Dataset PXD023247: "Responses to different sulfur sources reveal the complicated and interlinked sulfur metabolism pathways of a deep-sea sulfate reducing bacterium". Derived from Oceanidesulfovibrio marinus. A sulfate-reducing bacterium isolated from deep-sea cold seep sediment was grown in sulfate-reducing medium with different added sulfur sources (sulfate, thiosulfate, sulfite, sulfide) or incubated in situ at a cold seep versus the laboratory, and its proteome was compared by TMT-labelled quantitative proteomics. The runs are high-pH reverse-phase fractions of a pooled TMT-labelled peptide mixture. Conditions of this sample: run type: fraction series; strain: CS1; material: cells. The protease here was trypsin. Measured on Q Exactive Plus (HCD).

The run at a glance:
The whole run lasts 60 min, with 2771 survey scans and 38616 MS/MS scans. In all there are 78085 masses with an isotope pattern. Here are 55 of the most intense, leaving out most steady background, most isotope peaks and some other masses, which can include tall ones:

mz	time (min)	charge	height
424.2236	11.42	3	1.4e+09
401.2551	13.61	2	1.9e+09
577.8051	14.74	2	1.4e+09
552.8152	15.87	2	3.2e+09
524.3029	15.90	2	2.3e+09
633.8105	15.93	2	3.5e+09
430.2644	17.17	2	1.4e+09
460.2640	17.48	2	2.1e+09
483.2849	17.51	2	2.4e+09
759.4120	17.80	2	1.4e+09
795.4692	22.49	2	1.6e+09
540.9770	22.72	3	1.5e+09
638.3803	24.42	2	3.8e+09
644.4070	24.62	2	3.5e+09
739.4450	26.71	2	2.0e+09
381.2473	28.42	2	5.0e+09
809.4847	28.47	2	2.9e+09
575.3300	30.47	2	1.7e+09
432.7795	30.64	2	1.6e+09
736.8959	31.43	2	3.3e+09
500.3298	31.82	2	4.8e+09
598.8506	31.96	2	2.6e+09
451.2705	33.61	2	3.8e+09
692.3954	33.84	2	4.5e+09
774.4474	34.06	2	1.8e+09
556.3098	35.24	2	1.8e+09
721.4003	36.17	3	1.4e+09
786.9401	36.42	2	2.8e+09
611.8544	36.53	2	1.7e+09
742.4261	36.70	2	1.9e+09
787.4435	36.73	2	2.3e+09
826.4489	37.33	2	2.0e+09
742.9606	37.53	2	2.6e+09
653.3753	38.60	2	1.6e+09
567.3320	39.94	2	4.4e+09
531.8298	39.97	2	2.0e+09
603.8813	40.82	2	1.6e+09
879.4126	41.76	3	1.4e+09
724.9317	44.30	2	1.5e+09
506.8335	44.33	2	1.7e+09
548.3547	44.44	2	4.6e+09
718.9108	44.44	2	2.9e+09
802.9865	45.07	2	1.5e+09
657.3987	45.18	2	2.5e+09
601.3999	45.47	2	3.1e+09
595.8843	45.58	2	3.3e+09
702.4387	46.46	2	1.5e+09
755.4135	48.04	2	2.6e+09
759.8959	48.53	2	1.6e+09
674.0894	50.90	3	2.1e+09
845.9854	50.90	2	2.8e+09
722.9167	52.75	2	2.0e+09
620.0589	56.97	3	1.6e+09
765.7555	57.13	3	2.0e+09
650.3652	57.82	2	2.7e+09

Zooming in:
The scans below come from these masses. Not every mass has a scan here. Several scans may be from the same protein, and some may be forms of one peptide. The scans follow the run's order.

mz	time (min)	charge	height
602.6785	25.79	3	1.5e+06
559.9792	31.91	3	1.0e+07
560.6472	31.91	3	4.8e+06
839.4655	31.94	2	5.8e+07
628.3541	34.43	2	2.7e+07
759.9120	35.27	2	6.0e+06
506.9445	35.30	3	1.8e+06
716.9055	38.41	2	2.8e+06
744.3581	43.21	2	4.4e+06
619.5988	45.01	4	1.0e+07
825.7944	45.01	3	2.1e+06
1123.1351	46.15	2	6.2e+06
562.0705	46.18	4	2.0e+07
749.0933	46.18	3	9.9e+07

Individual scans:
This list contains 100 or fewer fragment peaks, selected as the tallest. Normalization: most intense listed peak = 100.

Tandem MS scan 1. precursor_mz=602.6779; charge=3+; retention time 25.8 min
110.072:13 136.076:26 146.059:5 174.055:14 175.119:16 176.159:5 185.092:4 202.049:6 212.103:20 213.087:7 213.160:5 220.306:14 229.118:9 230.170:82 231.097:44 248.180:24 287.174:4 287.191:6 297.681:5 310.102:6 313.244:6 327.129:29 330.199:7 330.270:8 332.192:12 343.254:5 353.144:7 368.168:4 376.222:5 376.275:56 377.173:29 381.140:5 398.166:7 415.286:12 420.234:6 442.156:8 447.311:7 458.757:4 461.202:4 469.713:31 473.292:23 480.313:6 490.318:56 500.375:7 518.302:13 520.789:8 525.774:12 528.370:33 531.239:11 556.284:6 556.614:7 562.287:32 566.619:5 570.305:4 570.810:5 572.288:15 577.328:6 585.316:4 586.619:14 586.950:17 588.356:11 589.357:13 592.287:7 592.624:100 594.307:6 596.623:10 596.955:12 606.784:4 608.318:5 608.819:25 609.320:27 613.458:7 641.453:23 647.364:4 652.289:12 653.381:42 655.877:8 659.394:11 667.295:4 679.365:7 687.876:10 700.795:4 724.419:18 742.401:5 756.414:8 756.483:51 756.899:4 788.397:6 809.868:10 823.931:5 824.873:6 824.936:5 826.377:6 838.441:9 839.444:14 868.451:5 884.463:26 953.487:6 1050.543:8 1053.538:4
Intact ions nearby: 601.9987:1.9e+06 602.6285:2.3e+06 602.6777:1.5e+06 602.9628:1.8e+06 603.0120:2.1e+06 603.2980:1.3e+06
Ions assigned: 376.275 = y1, 490.318 = y2, 653.381 = y3, 724.419 = y4, 839.444 = y5, 953.487 = y6, 1050.543 = y7, 525.774 = y7++, 415.286 = b2, 528.370 = b3, 641.453 = b4, 756.483 = b5, 577.328 = b9++, 473.292 = y2-NH3, 330.270 = a1, 500.375 = a3, 613.458 = a4, 327.129 = int(DPN), 398.166 = int(PNDA), 442.156 = int(DPND), 136.076 = imm. Y, 230.170 = tag ion
Match: K(tmt)GIIDPNDAYNK(tmt)
P(correct): 95%
Other candidates: none
Protein: Type IV pili twitching motility protein PilT (DQK91_14975, A0A6P1ZDP4)

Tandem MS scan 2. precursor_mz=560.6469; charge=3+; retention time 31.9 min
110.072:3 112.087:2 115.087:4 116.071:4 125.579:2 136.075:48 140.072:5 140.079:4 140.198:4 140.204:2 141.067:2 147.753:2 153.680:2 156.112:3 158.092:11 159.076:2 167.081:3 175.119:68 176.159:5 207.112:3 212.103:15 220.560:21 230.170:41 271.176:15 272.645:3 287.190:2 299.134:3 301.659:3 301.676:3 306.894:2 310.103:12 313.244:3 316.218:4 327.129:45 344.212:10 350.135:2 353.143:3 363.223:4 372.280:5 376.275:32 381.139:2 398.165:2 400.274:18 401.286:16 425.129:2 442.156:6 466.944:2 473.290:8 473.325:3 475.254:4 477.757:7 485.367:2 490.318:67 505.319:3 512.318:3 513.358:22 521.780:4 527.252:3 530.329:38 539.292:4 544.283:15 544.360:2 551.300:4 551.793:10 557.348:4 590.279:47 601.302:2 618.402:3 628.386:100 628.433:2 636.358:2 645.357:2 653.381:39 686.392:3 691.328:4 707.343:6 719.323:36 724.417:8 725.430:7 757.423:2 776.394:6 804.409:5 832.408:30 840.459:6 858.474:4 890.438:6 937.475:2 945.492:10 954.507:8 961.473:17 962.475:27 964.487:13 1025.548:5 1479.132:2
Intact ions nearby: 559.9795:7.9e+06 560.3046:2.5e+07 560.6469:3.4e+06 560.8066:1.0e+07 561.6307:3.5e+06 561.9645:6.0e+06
Ions assigned: 376.275 = y1, 490.318 = y2, 653.381 = y3, 724.417 = y4, 287.190 = b1, 400.274 = b2, 513.358 = b3, 628.386 = b4, 954.507 = b7, 1025.548 = b8, 473.290 = y2-NH3, 636.358 = y3-NH3, 937.475 = b7-NH3, 372.280 = a2, 485.367 = a3, 327.129 = int(DPN), 350.135 = int(DAY), 398.165 = int(PNDA), 442.156 = int(DPND), 136.075 = imm. Y, 230.170 = tag ion
Match: (tmt)-GIIDPNDAYNK(tmt) as its M+2 isotope
P(correct): 99%
Other candidates: none
Protein: Type IV pili twitching motility protein PilT (DQK91_14975, A0A6P1ZDP4)

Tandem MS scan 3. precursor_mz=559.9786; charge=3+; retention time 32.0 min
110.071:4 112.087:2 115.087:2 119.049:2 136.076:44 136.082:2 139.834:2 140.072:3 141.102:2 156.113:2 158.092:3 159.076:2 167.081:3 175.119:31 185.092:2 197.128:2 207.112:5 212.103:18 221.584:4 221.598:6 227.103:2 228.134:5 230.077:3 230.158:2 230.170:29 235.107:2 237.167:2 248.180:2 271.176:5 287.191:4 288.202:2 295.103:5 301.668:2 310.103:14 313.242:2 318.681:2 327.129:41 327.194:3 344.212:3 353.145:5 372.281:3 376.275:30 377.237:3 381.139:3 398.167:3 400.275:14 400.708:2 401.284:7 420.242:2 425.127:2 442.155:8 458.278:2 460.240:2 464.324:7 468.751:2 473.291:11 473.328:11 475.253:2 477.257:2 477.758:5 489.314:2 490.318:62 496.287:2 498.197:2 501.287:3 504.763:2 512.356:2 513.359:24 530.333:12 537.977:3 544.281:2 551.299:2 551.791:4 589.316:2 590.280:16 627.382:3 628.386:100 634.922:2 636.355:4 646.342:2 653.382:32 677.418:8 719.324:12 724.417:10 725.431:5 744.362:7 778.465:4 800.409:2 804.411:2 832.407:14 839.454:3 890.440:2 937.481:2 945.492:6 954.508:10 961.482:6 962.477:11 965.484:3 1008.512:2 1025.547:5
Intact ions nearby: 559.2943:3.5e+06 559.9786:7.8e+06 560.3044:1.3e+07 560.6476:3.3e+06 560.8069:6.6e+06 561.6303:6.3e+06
Relative to scan 1, this peptide measures about 128.10 Da lighter. The peaks in common include scan 1's y1, y2, y3 and y4. Moved by the same mass: that scan's b2 to 287.191 (b1 here), b3 to 400.275 (b2 here), b4 to 513.359 (b3 here), b5 to 628.386 (b4 here).
Ions assigned: 376.275 = y1, 490.318 = y2, 653.382 = y3, 327.194 = y3++, 724.417 = y4, 287.191 = b1, 400.275 = b2, 513.359 = b3, 628.386 = b4, 954.508 = b7, 1025.547 = b8, 473.291 = y2-NH3, 636.355 = y3-NH3, 318.681 = y3-NH3++, 937.481 = b7-NH3, 1008.512 = b8-NH3, 372.281 = a2, 207.112 = int(AY-CO), 212.103 = int(PN), 230.077 = int(ND), 235.107 = int(AY), 327.129 = int(DPN), 398.167 = int(PNDA), 442.155 = int(DPND), 136.076 = imm. Y, 230.170 = tag ion
Match: (tmt)-GIIDPNDAYNK(tmt)
P(correct): 99%
Other candidates: none
Protein: Type IV pili twitching motility protein PilT (DQK91_14975, A0A6P1ZDP4)

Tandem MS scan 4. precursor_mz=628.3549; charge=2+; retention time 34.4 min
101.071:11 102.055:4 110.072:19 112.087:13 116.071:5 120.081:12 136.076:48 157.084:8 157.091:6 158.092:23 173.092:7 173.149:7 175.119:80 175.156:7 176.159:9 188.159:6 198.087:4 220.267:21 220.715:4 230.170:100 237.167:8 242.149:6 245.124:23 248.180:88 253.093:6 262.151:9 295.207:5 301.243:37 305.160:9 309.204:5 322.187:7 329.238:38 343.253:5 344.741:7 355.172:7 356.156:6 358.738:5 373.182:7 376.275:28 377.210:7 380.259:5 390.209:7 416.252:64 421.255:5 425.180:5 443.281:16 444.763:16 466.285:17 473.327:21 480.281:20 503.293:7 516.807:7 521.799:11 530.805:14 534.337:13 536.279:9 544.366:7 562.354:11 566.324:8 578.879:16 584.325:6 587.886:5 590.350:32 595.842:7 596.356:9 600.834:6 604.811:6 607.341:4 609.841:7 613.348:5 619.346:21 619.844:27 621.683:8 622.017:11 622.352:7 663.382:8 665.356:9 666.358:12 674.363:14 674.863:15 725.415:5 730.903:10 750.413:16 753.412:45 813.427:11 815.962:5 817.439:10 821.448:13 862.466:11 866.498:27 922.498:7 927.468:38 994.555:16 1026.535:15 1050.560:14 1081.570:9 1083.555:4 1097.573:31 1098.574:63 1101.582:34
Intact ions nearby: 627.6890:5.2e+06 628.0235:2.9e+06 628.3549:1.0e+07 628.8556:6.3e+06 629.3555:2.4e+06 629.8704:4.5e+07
Ions assigned: 175.119 = y1, 262.151 = y2, 390.209 = y3, 503.293 = y4, 666.358 = y5, 813.427 = y6, 927.468 = y7, 329.238 = b1, 443.281 = b2, 590.350 = b3, 753.412 = b4, 866.498 = b5, 994.555 = b6, 158.092 = y1-NH3, 245.124 = y2-NH3, 373.182 = y3-NH3, 301.243 = a1, 562.354 = a3, 725.415 = a4, 619.346 = p-H2O++, 619.844 = p-NH3++, 425.180 = int(NFY), 101.071 = imm. Q, 112.087 = imm. R-NH3, 120.081 = imm. F, 136.076 = imm. Y, 230.170 = tag ion
Match: (tmt)-VNFYLQSR
P(correct): 99%
Other candidates: none
Protein: Type IV pili twitching motility protein PilT (DQK91_14975, A0A6P1ZDP4)

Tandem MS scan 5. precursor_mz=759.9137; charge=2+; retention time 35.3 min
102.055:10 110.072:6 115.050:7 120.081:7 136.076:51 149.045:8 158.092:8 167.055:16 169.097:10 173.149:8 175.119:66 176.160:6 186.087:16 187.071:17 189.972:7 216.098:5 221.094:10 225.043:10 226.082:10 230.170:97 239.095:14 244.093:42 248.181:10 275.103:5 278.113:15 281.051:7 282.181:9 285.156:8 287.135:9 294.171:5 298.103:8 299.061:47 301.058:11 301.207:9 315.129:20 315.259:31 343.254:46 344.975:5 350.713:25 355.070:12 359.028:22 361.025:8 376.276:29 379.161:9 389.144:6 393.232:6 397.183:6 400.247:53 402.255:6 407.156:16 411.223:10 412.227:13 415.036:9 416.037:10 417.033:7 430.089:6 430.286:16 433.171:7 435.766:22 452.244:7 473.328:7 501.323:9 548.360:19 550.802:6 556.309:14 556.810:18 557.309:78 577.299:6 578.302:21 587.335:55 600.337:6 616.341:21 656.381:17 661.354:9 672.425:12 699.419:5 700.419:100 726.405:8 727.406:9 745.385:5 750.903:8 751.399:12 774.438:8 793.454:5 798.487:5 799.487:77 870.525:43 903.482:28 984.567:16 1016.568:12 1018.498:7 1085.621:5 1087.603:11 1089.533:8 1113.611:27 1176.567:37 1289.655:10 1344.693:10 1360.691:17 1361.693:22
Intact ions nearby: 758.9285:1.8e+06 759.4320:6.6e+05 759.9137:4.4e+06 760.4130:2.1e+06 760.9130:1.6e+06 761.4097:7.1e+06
Ions assigned: 175.119 = y1, 616.341 = y5, 745.385 = y6, 1018.498 = y8, 1089.533 = y9, 1176.567 = y10, 343.254 = b1, 430.286 = b2, 501.323 = b3, 661.354 = b4, 774.438 = b5, 903.482 = b6, 1016.568 = b7, 1087.603 = b8, 1344.693 = b10, 158.092 = y1-NH3, 287.135 = y2-NH3, 315.259 = a1, 473.328 = a3, 750.903 = p-H2O++, 751.399 = p-NH3++, 102.055 = imm. E, 230.170 = tag ion
Match: (tmt)-ISAC(cam)LELAQER
P(correct): 99%
Other candidates: none
Protein: Metallophosphoesterase (E8L03_10160, A0ABX6NGC9)

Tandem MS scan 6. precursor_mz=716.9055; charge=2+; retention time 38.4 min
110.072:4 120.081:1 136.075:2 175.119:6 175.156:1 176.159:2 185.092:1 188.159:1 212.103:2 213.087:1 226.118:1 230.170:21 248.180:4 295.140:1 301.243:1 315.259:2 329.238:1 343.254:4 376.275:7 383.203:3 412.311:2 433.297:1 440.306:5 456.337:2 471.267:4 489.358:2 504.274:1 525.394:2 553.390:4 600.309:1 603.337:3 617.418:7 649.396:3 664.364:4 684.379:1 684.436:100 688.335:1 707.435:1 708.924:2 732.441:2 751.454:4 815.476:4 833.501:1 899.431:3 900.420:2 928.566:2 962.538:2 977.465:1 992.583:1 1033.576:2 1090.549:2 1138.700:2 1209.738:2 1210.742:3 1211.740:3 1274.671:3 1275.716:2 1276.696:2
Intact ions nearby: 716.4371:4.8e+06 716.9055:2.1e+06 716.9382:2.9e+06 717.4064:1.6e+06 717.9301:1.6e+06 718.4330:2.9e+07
Ions assigned: 175.119 = y1, 471.267 = y4, 600.309 = y5, 977.465 = y8, 1090.549 = y9, 343.254 = b1, 456.337 = b2, 833.501 = b5, 962.538 = b6, 1033.576 = b7, 383.203 = y3-NH3, 315.259 = a1, 120.081 = imm. F, 230.170 = tag ion
Match: (tmt)-ILTFEEAPQR
P(correct): 90%
Other candidates: none
Protein: TRAP transporter large permease (E8L03_07100, A0ABX6NG64)

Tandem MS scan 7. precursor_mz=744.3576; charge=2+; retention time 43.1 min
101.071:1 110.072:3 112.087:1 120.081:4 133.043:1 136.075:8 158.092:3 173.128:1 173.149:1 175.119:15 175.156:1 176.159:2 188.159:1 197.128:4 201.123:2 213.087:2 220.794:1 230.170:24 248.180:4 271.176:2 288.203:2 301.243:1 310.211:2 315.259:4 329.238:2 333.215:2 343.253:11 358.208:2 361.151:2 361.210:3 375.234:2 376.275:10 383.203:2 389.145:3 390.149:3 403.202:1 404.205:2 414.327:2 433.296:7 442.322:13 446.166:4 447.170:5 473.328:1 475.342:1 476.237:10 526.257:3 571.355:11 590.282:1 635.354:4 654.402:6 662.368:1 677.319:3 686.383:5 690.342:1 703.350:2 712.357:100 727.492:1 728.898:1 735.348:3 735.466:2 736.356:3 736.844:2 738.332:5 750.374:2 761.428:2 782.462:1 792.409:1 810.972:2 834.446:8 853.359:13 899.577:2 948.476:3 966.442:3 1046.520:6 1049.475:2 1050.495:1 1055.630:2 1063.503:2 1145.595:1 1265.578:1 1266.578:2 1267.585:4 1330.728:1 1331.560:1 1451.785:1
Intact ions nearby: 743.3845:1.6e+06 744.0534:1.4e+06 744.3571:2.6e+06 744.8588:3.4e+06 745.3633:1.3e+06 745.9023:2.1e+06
Ions assigned: 175.119 = y1, 288.203 = y2, 375.234 = y3, 635.354 = y5, 750.374 = y6, 361.210 = b1, 476.237 = b2, 738.332 = b4, 853.359 = b5, 966.442 = b6, 158.092 = y1-NH3, 271.176 = y2-NH3, 358.208 = y3-NH3, 571.355 = y5-CH4SO, 686.383 = y6-CH4SO, 948.476 = y8-CH4SO, 1063.503 = y9-CH4SO, 1049.475 = b7-CH4SO, 333.215 = a1, 712.357 = p-CH4SO++, 735.348 = p-H2O++, 112.087 = imm. R-NH3, 120.081 = imm. F, 230.170 = tag ion
Match: (tmt)-MDFDDLM(ox)SLR
P(correct): 99%
Other candidates: none
Protein: Heavy-metal-associated domain-containing protein (E8L03_08690, A0ABX6NEI0)

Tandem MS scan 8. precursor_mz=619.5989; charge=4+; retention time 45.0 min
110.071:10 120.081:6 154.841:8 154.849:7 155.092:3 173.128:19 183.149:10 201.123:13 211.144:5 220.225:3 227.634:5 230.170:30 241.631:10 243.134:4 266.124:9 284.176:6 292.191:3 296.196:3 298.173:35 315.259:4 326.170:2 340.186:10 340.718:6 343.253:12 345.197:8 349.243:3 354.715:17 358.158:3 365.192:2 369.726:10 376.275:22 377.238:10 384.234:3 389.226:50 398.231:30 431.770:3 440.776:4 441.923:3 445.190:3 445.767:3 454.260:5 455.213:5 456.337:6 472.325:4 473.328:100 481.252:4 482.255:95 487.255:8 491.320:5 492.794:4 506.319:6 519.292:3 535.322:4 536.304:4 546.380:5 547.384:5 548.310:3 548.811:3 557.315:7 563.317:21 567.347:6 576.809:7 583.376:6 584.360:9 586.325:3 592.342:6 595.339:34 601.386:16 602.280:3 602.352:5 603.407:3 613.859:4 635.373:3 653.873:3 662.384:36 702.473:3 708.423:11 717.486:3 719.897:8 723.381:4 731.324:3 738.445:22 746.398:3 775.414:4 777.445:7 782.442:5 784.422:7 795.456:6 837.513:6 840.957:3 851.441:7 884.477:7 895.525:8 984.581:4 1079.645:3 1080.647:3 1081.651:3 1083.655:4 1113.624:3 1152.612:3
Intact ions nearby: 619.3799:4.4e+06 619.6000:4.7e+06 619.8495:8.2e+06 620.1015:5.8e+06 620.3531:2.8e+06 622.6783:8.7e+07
Ions assigned: 376.275 = y1, 473.328 = y2, 601.386 = y3, 738.445 = y4, 369.726 = y4++, 837.513 = y5, 984.581 = y6, 492.794 = y6++, 1113.624 = y7, 557.315 = y7++, 613.859 = y8++, 662.384 = y9++, 441.923 = y9+++, 719.897 = y10++, 784.422 = y11++, 840.957 = y12++, 884.477 = y13++, 345.197 = b1, 482.255 = b2, 241.631 = b2++, 595.339 = b3, 298.173 = b3++, 708.423 = b4, 354.715 = b4++, 795.456 = b5, 398.231 = b5++, 519.292 = b7++, 1152.612 = b8, 576.809 = b8++, 746.398 = b11++, 583.376 = y3-H2O, 584.360 = y3-NH3, 548.310 = y7-H2O++, 653.873 = y9-NH3++, 775.414 = y11-H2O++, 777.445 = b5-H2O, 389.226 = b5-H2O++, 445.767 = b6-H2O++, 454.260 = a2, 567.347 = a3, 173.128 = int(LS-CO), 183.149 = int(PI-CO), 201.123 = int(LS), 211.144 = int(PI), 243.134 = int(IE), 266.124 = int(HQ), 326.170 = int(DPI), 340.186 = int(PIE), 358.158 = int(IED), 365.192 = int(VHQ), 445.190 = int(SIED), 455.213 = int(IEDP), 487.255 = int(PIEF), 586.325 = int(PIEFV), 723.381 = int(PIEFVH), 110.071 = imm. H, 120.081 = imm. F, 230.170 = tag ion, 548.811 = y7-H2O++ 13C
Match: (tmt)-DHILSIEDPIEFVHQPK(tmt)
P(correct): 99%
Other candidates: none
Protein: Type IV pili twitching motility protein PilT (DQK91_14975, A0A6P1ZDP4)

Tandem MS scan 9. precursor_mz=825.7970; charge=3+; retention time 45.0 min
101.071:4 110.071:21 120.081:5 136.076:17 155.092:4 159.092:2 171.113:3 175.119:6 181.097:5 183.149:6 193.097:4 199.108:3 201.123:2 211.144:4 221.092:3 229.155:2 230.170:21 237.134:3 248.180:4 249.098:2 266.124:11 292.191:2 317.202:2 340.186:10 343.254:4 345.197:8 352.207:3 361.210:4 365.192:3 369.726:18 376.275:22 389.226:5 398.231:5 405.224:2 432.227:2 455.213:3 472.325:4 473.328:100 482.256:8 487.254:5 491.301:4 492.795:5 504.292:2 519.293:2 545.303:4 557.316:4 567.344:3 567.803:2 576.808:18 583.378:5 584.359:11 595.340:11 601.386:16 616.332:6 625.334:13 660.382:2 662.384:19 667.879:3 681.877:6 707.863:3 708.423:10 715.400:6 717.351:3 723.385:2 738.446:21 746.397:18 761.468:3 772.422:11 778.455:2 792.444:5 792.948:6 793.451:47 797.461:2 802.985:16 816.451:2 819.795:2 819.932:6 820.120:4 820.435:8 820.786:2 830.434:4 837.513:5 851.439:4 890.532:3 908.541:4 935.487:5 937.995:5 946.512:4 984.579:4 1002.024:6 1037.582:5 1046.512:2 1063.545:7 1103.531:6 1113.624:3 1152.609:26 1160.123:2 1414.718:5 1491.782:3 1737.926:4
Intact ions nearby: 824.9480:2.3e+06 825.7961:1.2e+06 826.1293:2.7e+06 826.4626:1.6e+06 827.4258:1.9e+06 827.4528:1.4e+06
Same neutral mass as scan 8, in a different charge state and at about the same time. Recurring here: scan 8's y4, y4++, y5, y6, y6++, y7, y7++ and y9++.
Ions assigned: 376.275 = y1, 473.328 = y2, 601.386 = y3, 738.446 = y4, 369.726 = y4++, 837.513 = y5, 984.579 = y6, 492.795 = y6++, 1113.624 = y7, 557.316 = y7++, 662.384 = y9++, 345.197 = b1, 482.256 = b2, 595.340 = b3, 708.423 = b4, 398.231 = b5++, 908.541 = b6, 1037.582 = b7, 519.293 = b7++, 1152.609 = b8, 576.808 = b8++, 625.334 = b9++, 681.877 = b10++, 1491.782 = b11, 746.397 = b11++, 819.932 = b12++, 1737.926 = b13, 937.995 = b14++, 1002.024 = b15++, 583.378 = y3-H2O, 584.359 = y3-NH3, 361.210 = y4-NH3++, 389.226 = b5-H2O++, 890.532 = b6-H2O, 567.803 = b8-H2O++, 616.332 = b9-H2O++, 317.202 = a1, 567.344 = a3, 819.795 = p-H2O+++, 820.120 = p-NH3+++, 183.149 = int(PI-CO), 201.123 = int(LS), 211.144 = int(PI), 237.134 = int(VH), 266.124 = int(HQ), 340.186 = int(PIE), 365.192 = int(VHQ), 455.213 = int(IEDP), 487.254 = int(PIEF), 723.385 = int(PIEFVH), 101.071 = imm. Q, 110.071 = imm. H, 120.081 = imm. F, 230.170 = tag ion, 820.435 = b12++ 13C
Match: (tmt)-DHILSIEDPIEFVHQPK(tmt)
P(correct): 99%
Other candidates: none
Protein: Type IV pili twitching motility protein PilT (DQK91_14975, A0A6P1ZDP4)
Likely co-fragmented peptide: (tmt)-MPSAVGYQPTLGTDLGDLQER (3+), giving 175.119 = y1, 545.303 = y4, 715.400 = b5, 717.351 = y6, 772.422 = b6, 830.434 = y7, 935.487 = b7, 1046.512 = y9, 1063.545 = b8, 1103.531 = y10, 1414.718 = y13

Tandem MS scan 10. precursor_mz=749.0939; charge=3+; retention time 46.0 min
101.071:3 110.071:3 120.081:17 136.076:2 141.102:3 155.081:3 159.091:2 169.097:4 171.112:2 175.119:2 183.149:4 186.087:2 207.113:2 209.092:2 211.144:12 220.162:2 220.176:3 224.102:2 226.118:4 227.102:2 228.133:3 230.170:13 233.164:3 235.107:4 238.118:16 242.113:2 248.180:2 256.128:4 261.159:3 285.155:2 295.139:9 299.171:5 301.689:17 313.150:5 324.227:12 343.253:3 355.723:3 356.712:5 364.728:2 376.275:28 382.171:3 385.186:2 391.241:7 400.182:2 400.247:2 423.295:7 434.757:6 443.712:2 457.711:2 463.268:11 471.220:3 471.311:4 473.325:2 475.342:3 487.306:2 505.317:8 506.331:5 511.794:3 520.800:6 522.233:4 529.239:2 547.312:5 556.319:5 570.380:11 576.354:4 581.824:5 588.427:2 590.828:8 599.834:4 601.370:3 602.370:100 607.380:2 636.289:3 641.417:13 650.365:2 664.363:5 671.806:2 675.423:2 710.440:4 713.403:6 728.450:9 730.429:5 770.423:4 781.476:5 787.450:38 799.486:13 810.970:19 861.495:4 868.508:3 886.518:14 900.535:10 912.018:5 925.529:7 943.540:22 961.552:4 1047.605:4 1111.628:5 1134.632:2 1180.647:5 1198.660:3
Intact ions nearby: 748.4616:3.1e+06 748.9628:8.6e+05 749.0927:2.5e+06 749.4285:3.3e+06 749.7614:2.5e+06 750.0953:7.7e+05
Ions assigned: 376.275 = y1, 505.317 = y2, 602.370 = y3, 301.689 = y3++, 730.429 = y4, 787.450 = y5, 900.535 = y6, 1047.605 = y7, 1134.632 = y8, 343.253 = b1, 471.311 = b3, 570.380 = b4, 641.417 = b5, 728.450 = b6, 799.486 = b7, 886.518 = b8, 943.540 = b9, 1111.628 = b11, 1198.660 = b12, 487.306 = y2-H2O, 713.403 = y4-NH3, 356.712 = y4-H2O++, 770.423 = y5-NH3, 710.440 = b6-H2O, 781.476 = b7-H2O, 868.508 = b8-H2O, 925.529 = b9-H2O, 1180.647 = b12-H2O, 141.102 = int(PA-CO), 155.081 = int(GP), 169.097 = int(PA), 171.112 = int(AV), 186.087 = int(GQ), 207.113 = int(SF-CO), 209.092 = int(PE-H2O), 224.102 = int(SGP-H2O), 226.118 = int(QP), 227.102 = int(PE), 228.133 = int(GAV), 233.164 = int(FL-CO), 235.107 = int(SF), 238.118 = int(PAS-H2O), 242.113 = int(SGP), 256.128 = int(PAS), 261.159 = int(FL), 299.171 = int(LGQ), 313.150 = int(ASGP), 101.071 = imm. Q, 120.081 = imm. F, 230.170 = tag ion
Match: (tmt)-IGAVASASGPASFLGQPEK(tmt)
P(correct): 99%
Other candidates: none
Protein: ABC transporter substrate-binding protein (E8L03_09810, A0ABX6NF42)

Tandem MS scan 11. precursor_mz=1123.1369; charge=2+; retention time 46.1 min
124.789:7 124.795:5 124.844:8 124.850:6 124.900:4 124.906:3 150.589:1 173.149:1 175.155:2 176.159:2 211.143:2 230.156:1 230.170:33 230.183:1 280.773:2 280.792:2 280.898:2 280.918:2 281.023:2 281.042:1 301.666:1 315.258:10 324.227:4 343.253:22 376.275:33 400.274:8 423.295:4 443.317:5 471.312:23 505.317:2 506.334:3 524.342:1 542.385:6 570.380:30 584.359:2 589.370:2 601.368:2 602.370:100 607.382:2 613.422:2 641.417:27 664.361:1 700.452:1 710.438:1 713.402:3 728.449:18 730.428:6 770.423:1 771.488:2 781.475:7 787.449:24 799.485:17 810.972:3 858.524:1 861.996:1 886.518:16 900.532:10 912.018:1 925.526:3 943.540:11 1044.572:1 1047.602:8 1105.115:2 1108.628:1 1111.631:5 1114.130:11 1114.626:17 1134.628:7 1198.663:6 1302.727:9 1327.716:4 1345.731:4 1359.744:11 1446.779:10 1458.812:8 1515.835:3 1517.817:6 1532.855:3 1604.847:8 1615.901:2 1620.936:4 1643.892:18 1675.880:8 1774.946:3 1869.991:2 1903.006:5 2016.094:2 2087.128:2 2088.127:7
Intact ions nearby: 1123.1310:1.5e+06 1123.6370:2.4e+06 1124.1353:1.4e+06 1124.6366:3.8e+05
Same neutral mass as scan 10, in a different charge state and at about the same time. Recurring here: scan 10's y1, y2, y3, y4, y5, y6, y7 and y8.
Ions assigned: 376.275 = y1, 505.317 = y2, 602.370 = y3, 730.428 = y4, 787.449 = y5, 900.532 = y6, 1047.602 = y7, 1134.628 = y8, 1302.727 = y10, 1359.744 = y11, 1446.779 = y12, 1517.817 = y13, 1604.847 = y14, 1675.880 = y15, 1774.946 = y16, 1903.006 = y18, 343.253 = b1, 400.274 = b2, 471.312 = b3, 570.380 = b4, 641.417 = b5, 728.449 = b6, 799.485 = b7, 886.518 = b8, 943.540 = b9, 1111.631 = b11, 1198.663 = b12, 1345.731 = b13, 1458.812 = b14, 1515.835 = b15, 1643.892 = b16, 1869.991 = b18, 584.359 = y3-H2O, 713.402 = y4-NH3, 770.423 = y5-NH3, 710.438 = b6-H2O, 781.475 = b7-H2O, 925.526 = b9-H2O, 1327.716 = b13-H2O, 315.258 = a1, 443.317 = a3, 542.385 = a4, 613.422 = a5, 700.452 = a6, 771.488 = a7, 858.524 = a8, 1615.901 = a16, 1114.130 = p-H2O++, 1114.626 = p-NH3++, 230.170 = tag ion
Match: (tmt)-IGAVASASGPASFLGQPEK(tmt)
P(correct): 99%
Other candidates: none
Protein: ABC transporter substrate-binding protein (E8L03_09810, A0ABX6NF42)

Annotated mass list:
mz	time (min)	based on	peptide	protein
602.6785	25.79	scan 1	K(tmt)GIIDPNDAYNK(tmt)	Type IV pili twitching motility protein PilT (A0A6P1ZDP4)
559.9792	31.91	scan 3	(tmt)-GIIDPNDAYNK(tmt)	Type IV pili twitching motility protein PilT (A0A6P1ZDP4)
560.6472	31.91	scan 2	(tmt)-GIIDPNDAYNK(tmt) as its M+2 isotope	Type IV pili twitching motility protein PilT (A0A6P1ZDP4)
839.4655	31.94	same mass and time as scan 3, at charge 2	(tmt)-GIIDPNDAYNK(tmt)	Type IV pili twitching motility protein PilT (A0A6P1ZDP4)
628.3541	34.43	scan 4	(tmt)-VNFYLQSR	Type IV pili twitching motility protein PilT (A0A6P1ZDP4)
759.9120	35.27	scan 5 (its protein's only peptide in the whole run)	(tmt)-ISAC(cam)LELAQER	Metallophosphoesterase (A0ABX6NGC9) (rests on one peptide)
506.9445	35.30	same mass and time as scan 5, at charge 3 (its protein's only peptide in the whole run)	(tmt)-ISAC(cam)LELAQER	Metallophosphoesterase (A0ABX6NGC9) (rests on one peptide)
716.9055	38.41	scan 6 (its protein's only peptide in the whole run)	(tmt)-ILTFEEAPQR	TRAP transporter large permease (A0ABX6NG64) (rests on one peptide)
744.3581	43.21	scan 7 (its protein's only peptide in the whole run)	(tmt)-MDFDDLM(ox)SLR	Heavy-metal-associated domain-containing protein (A0ABX6NEI0) (rests on one peptide)
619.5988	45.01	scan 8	(tmt)-DHILSIEDPIEFVHQPK(tmt)	Type IV pili twitching motility protein PilT (A0A6P1ZDP4)
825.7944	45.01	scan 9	(tmt)-DHILSIEDPIEFVHQPK(tmt)	Type IV pili twitching motility protein PilT (A0A6P1ZDP4)
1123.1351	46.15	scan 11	(tmt)-IGAVASASGPASFLGQPEK(tmt)	ABC transporter substrate-binding protein (A0ABX6NF42)
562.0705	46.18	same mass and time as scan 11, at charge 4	(tmt)-IGAVASASGPASFLGQPEK(tmt)	ABC transporter substrate-binding protein (A0ABX6NF42)
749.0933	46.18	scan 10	(tmt)-IGAVASASGPASFLGQPEK(tmt)	ABC transporter substrate-binding protein (A0ABX6NF42)

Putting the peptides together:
- Scans 1, 2, 3, 4, 8 and 9: 4 peptides of Type IV pili twitching motility protein PilT (DQK91_14975, A0A6P1ZDP4). These scans cover residues 84-91, 154-170 and 328-339 of its 364 residues.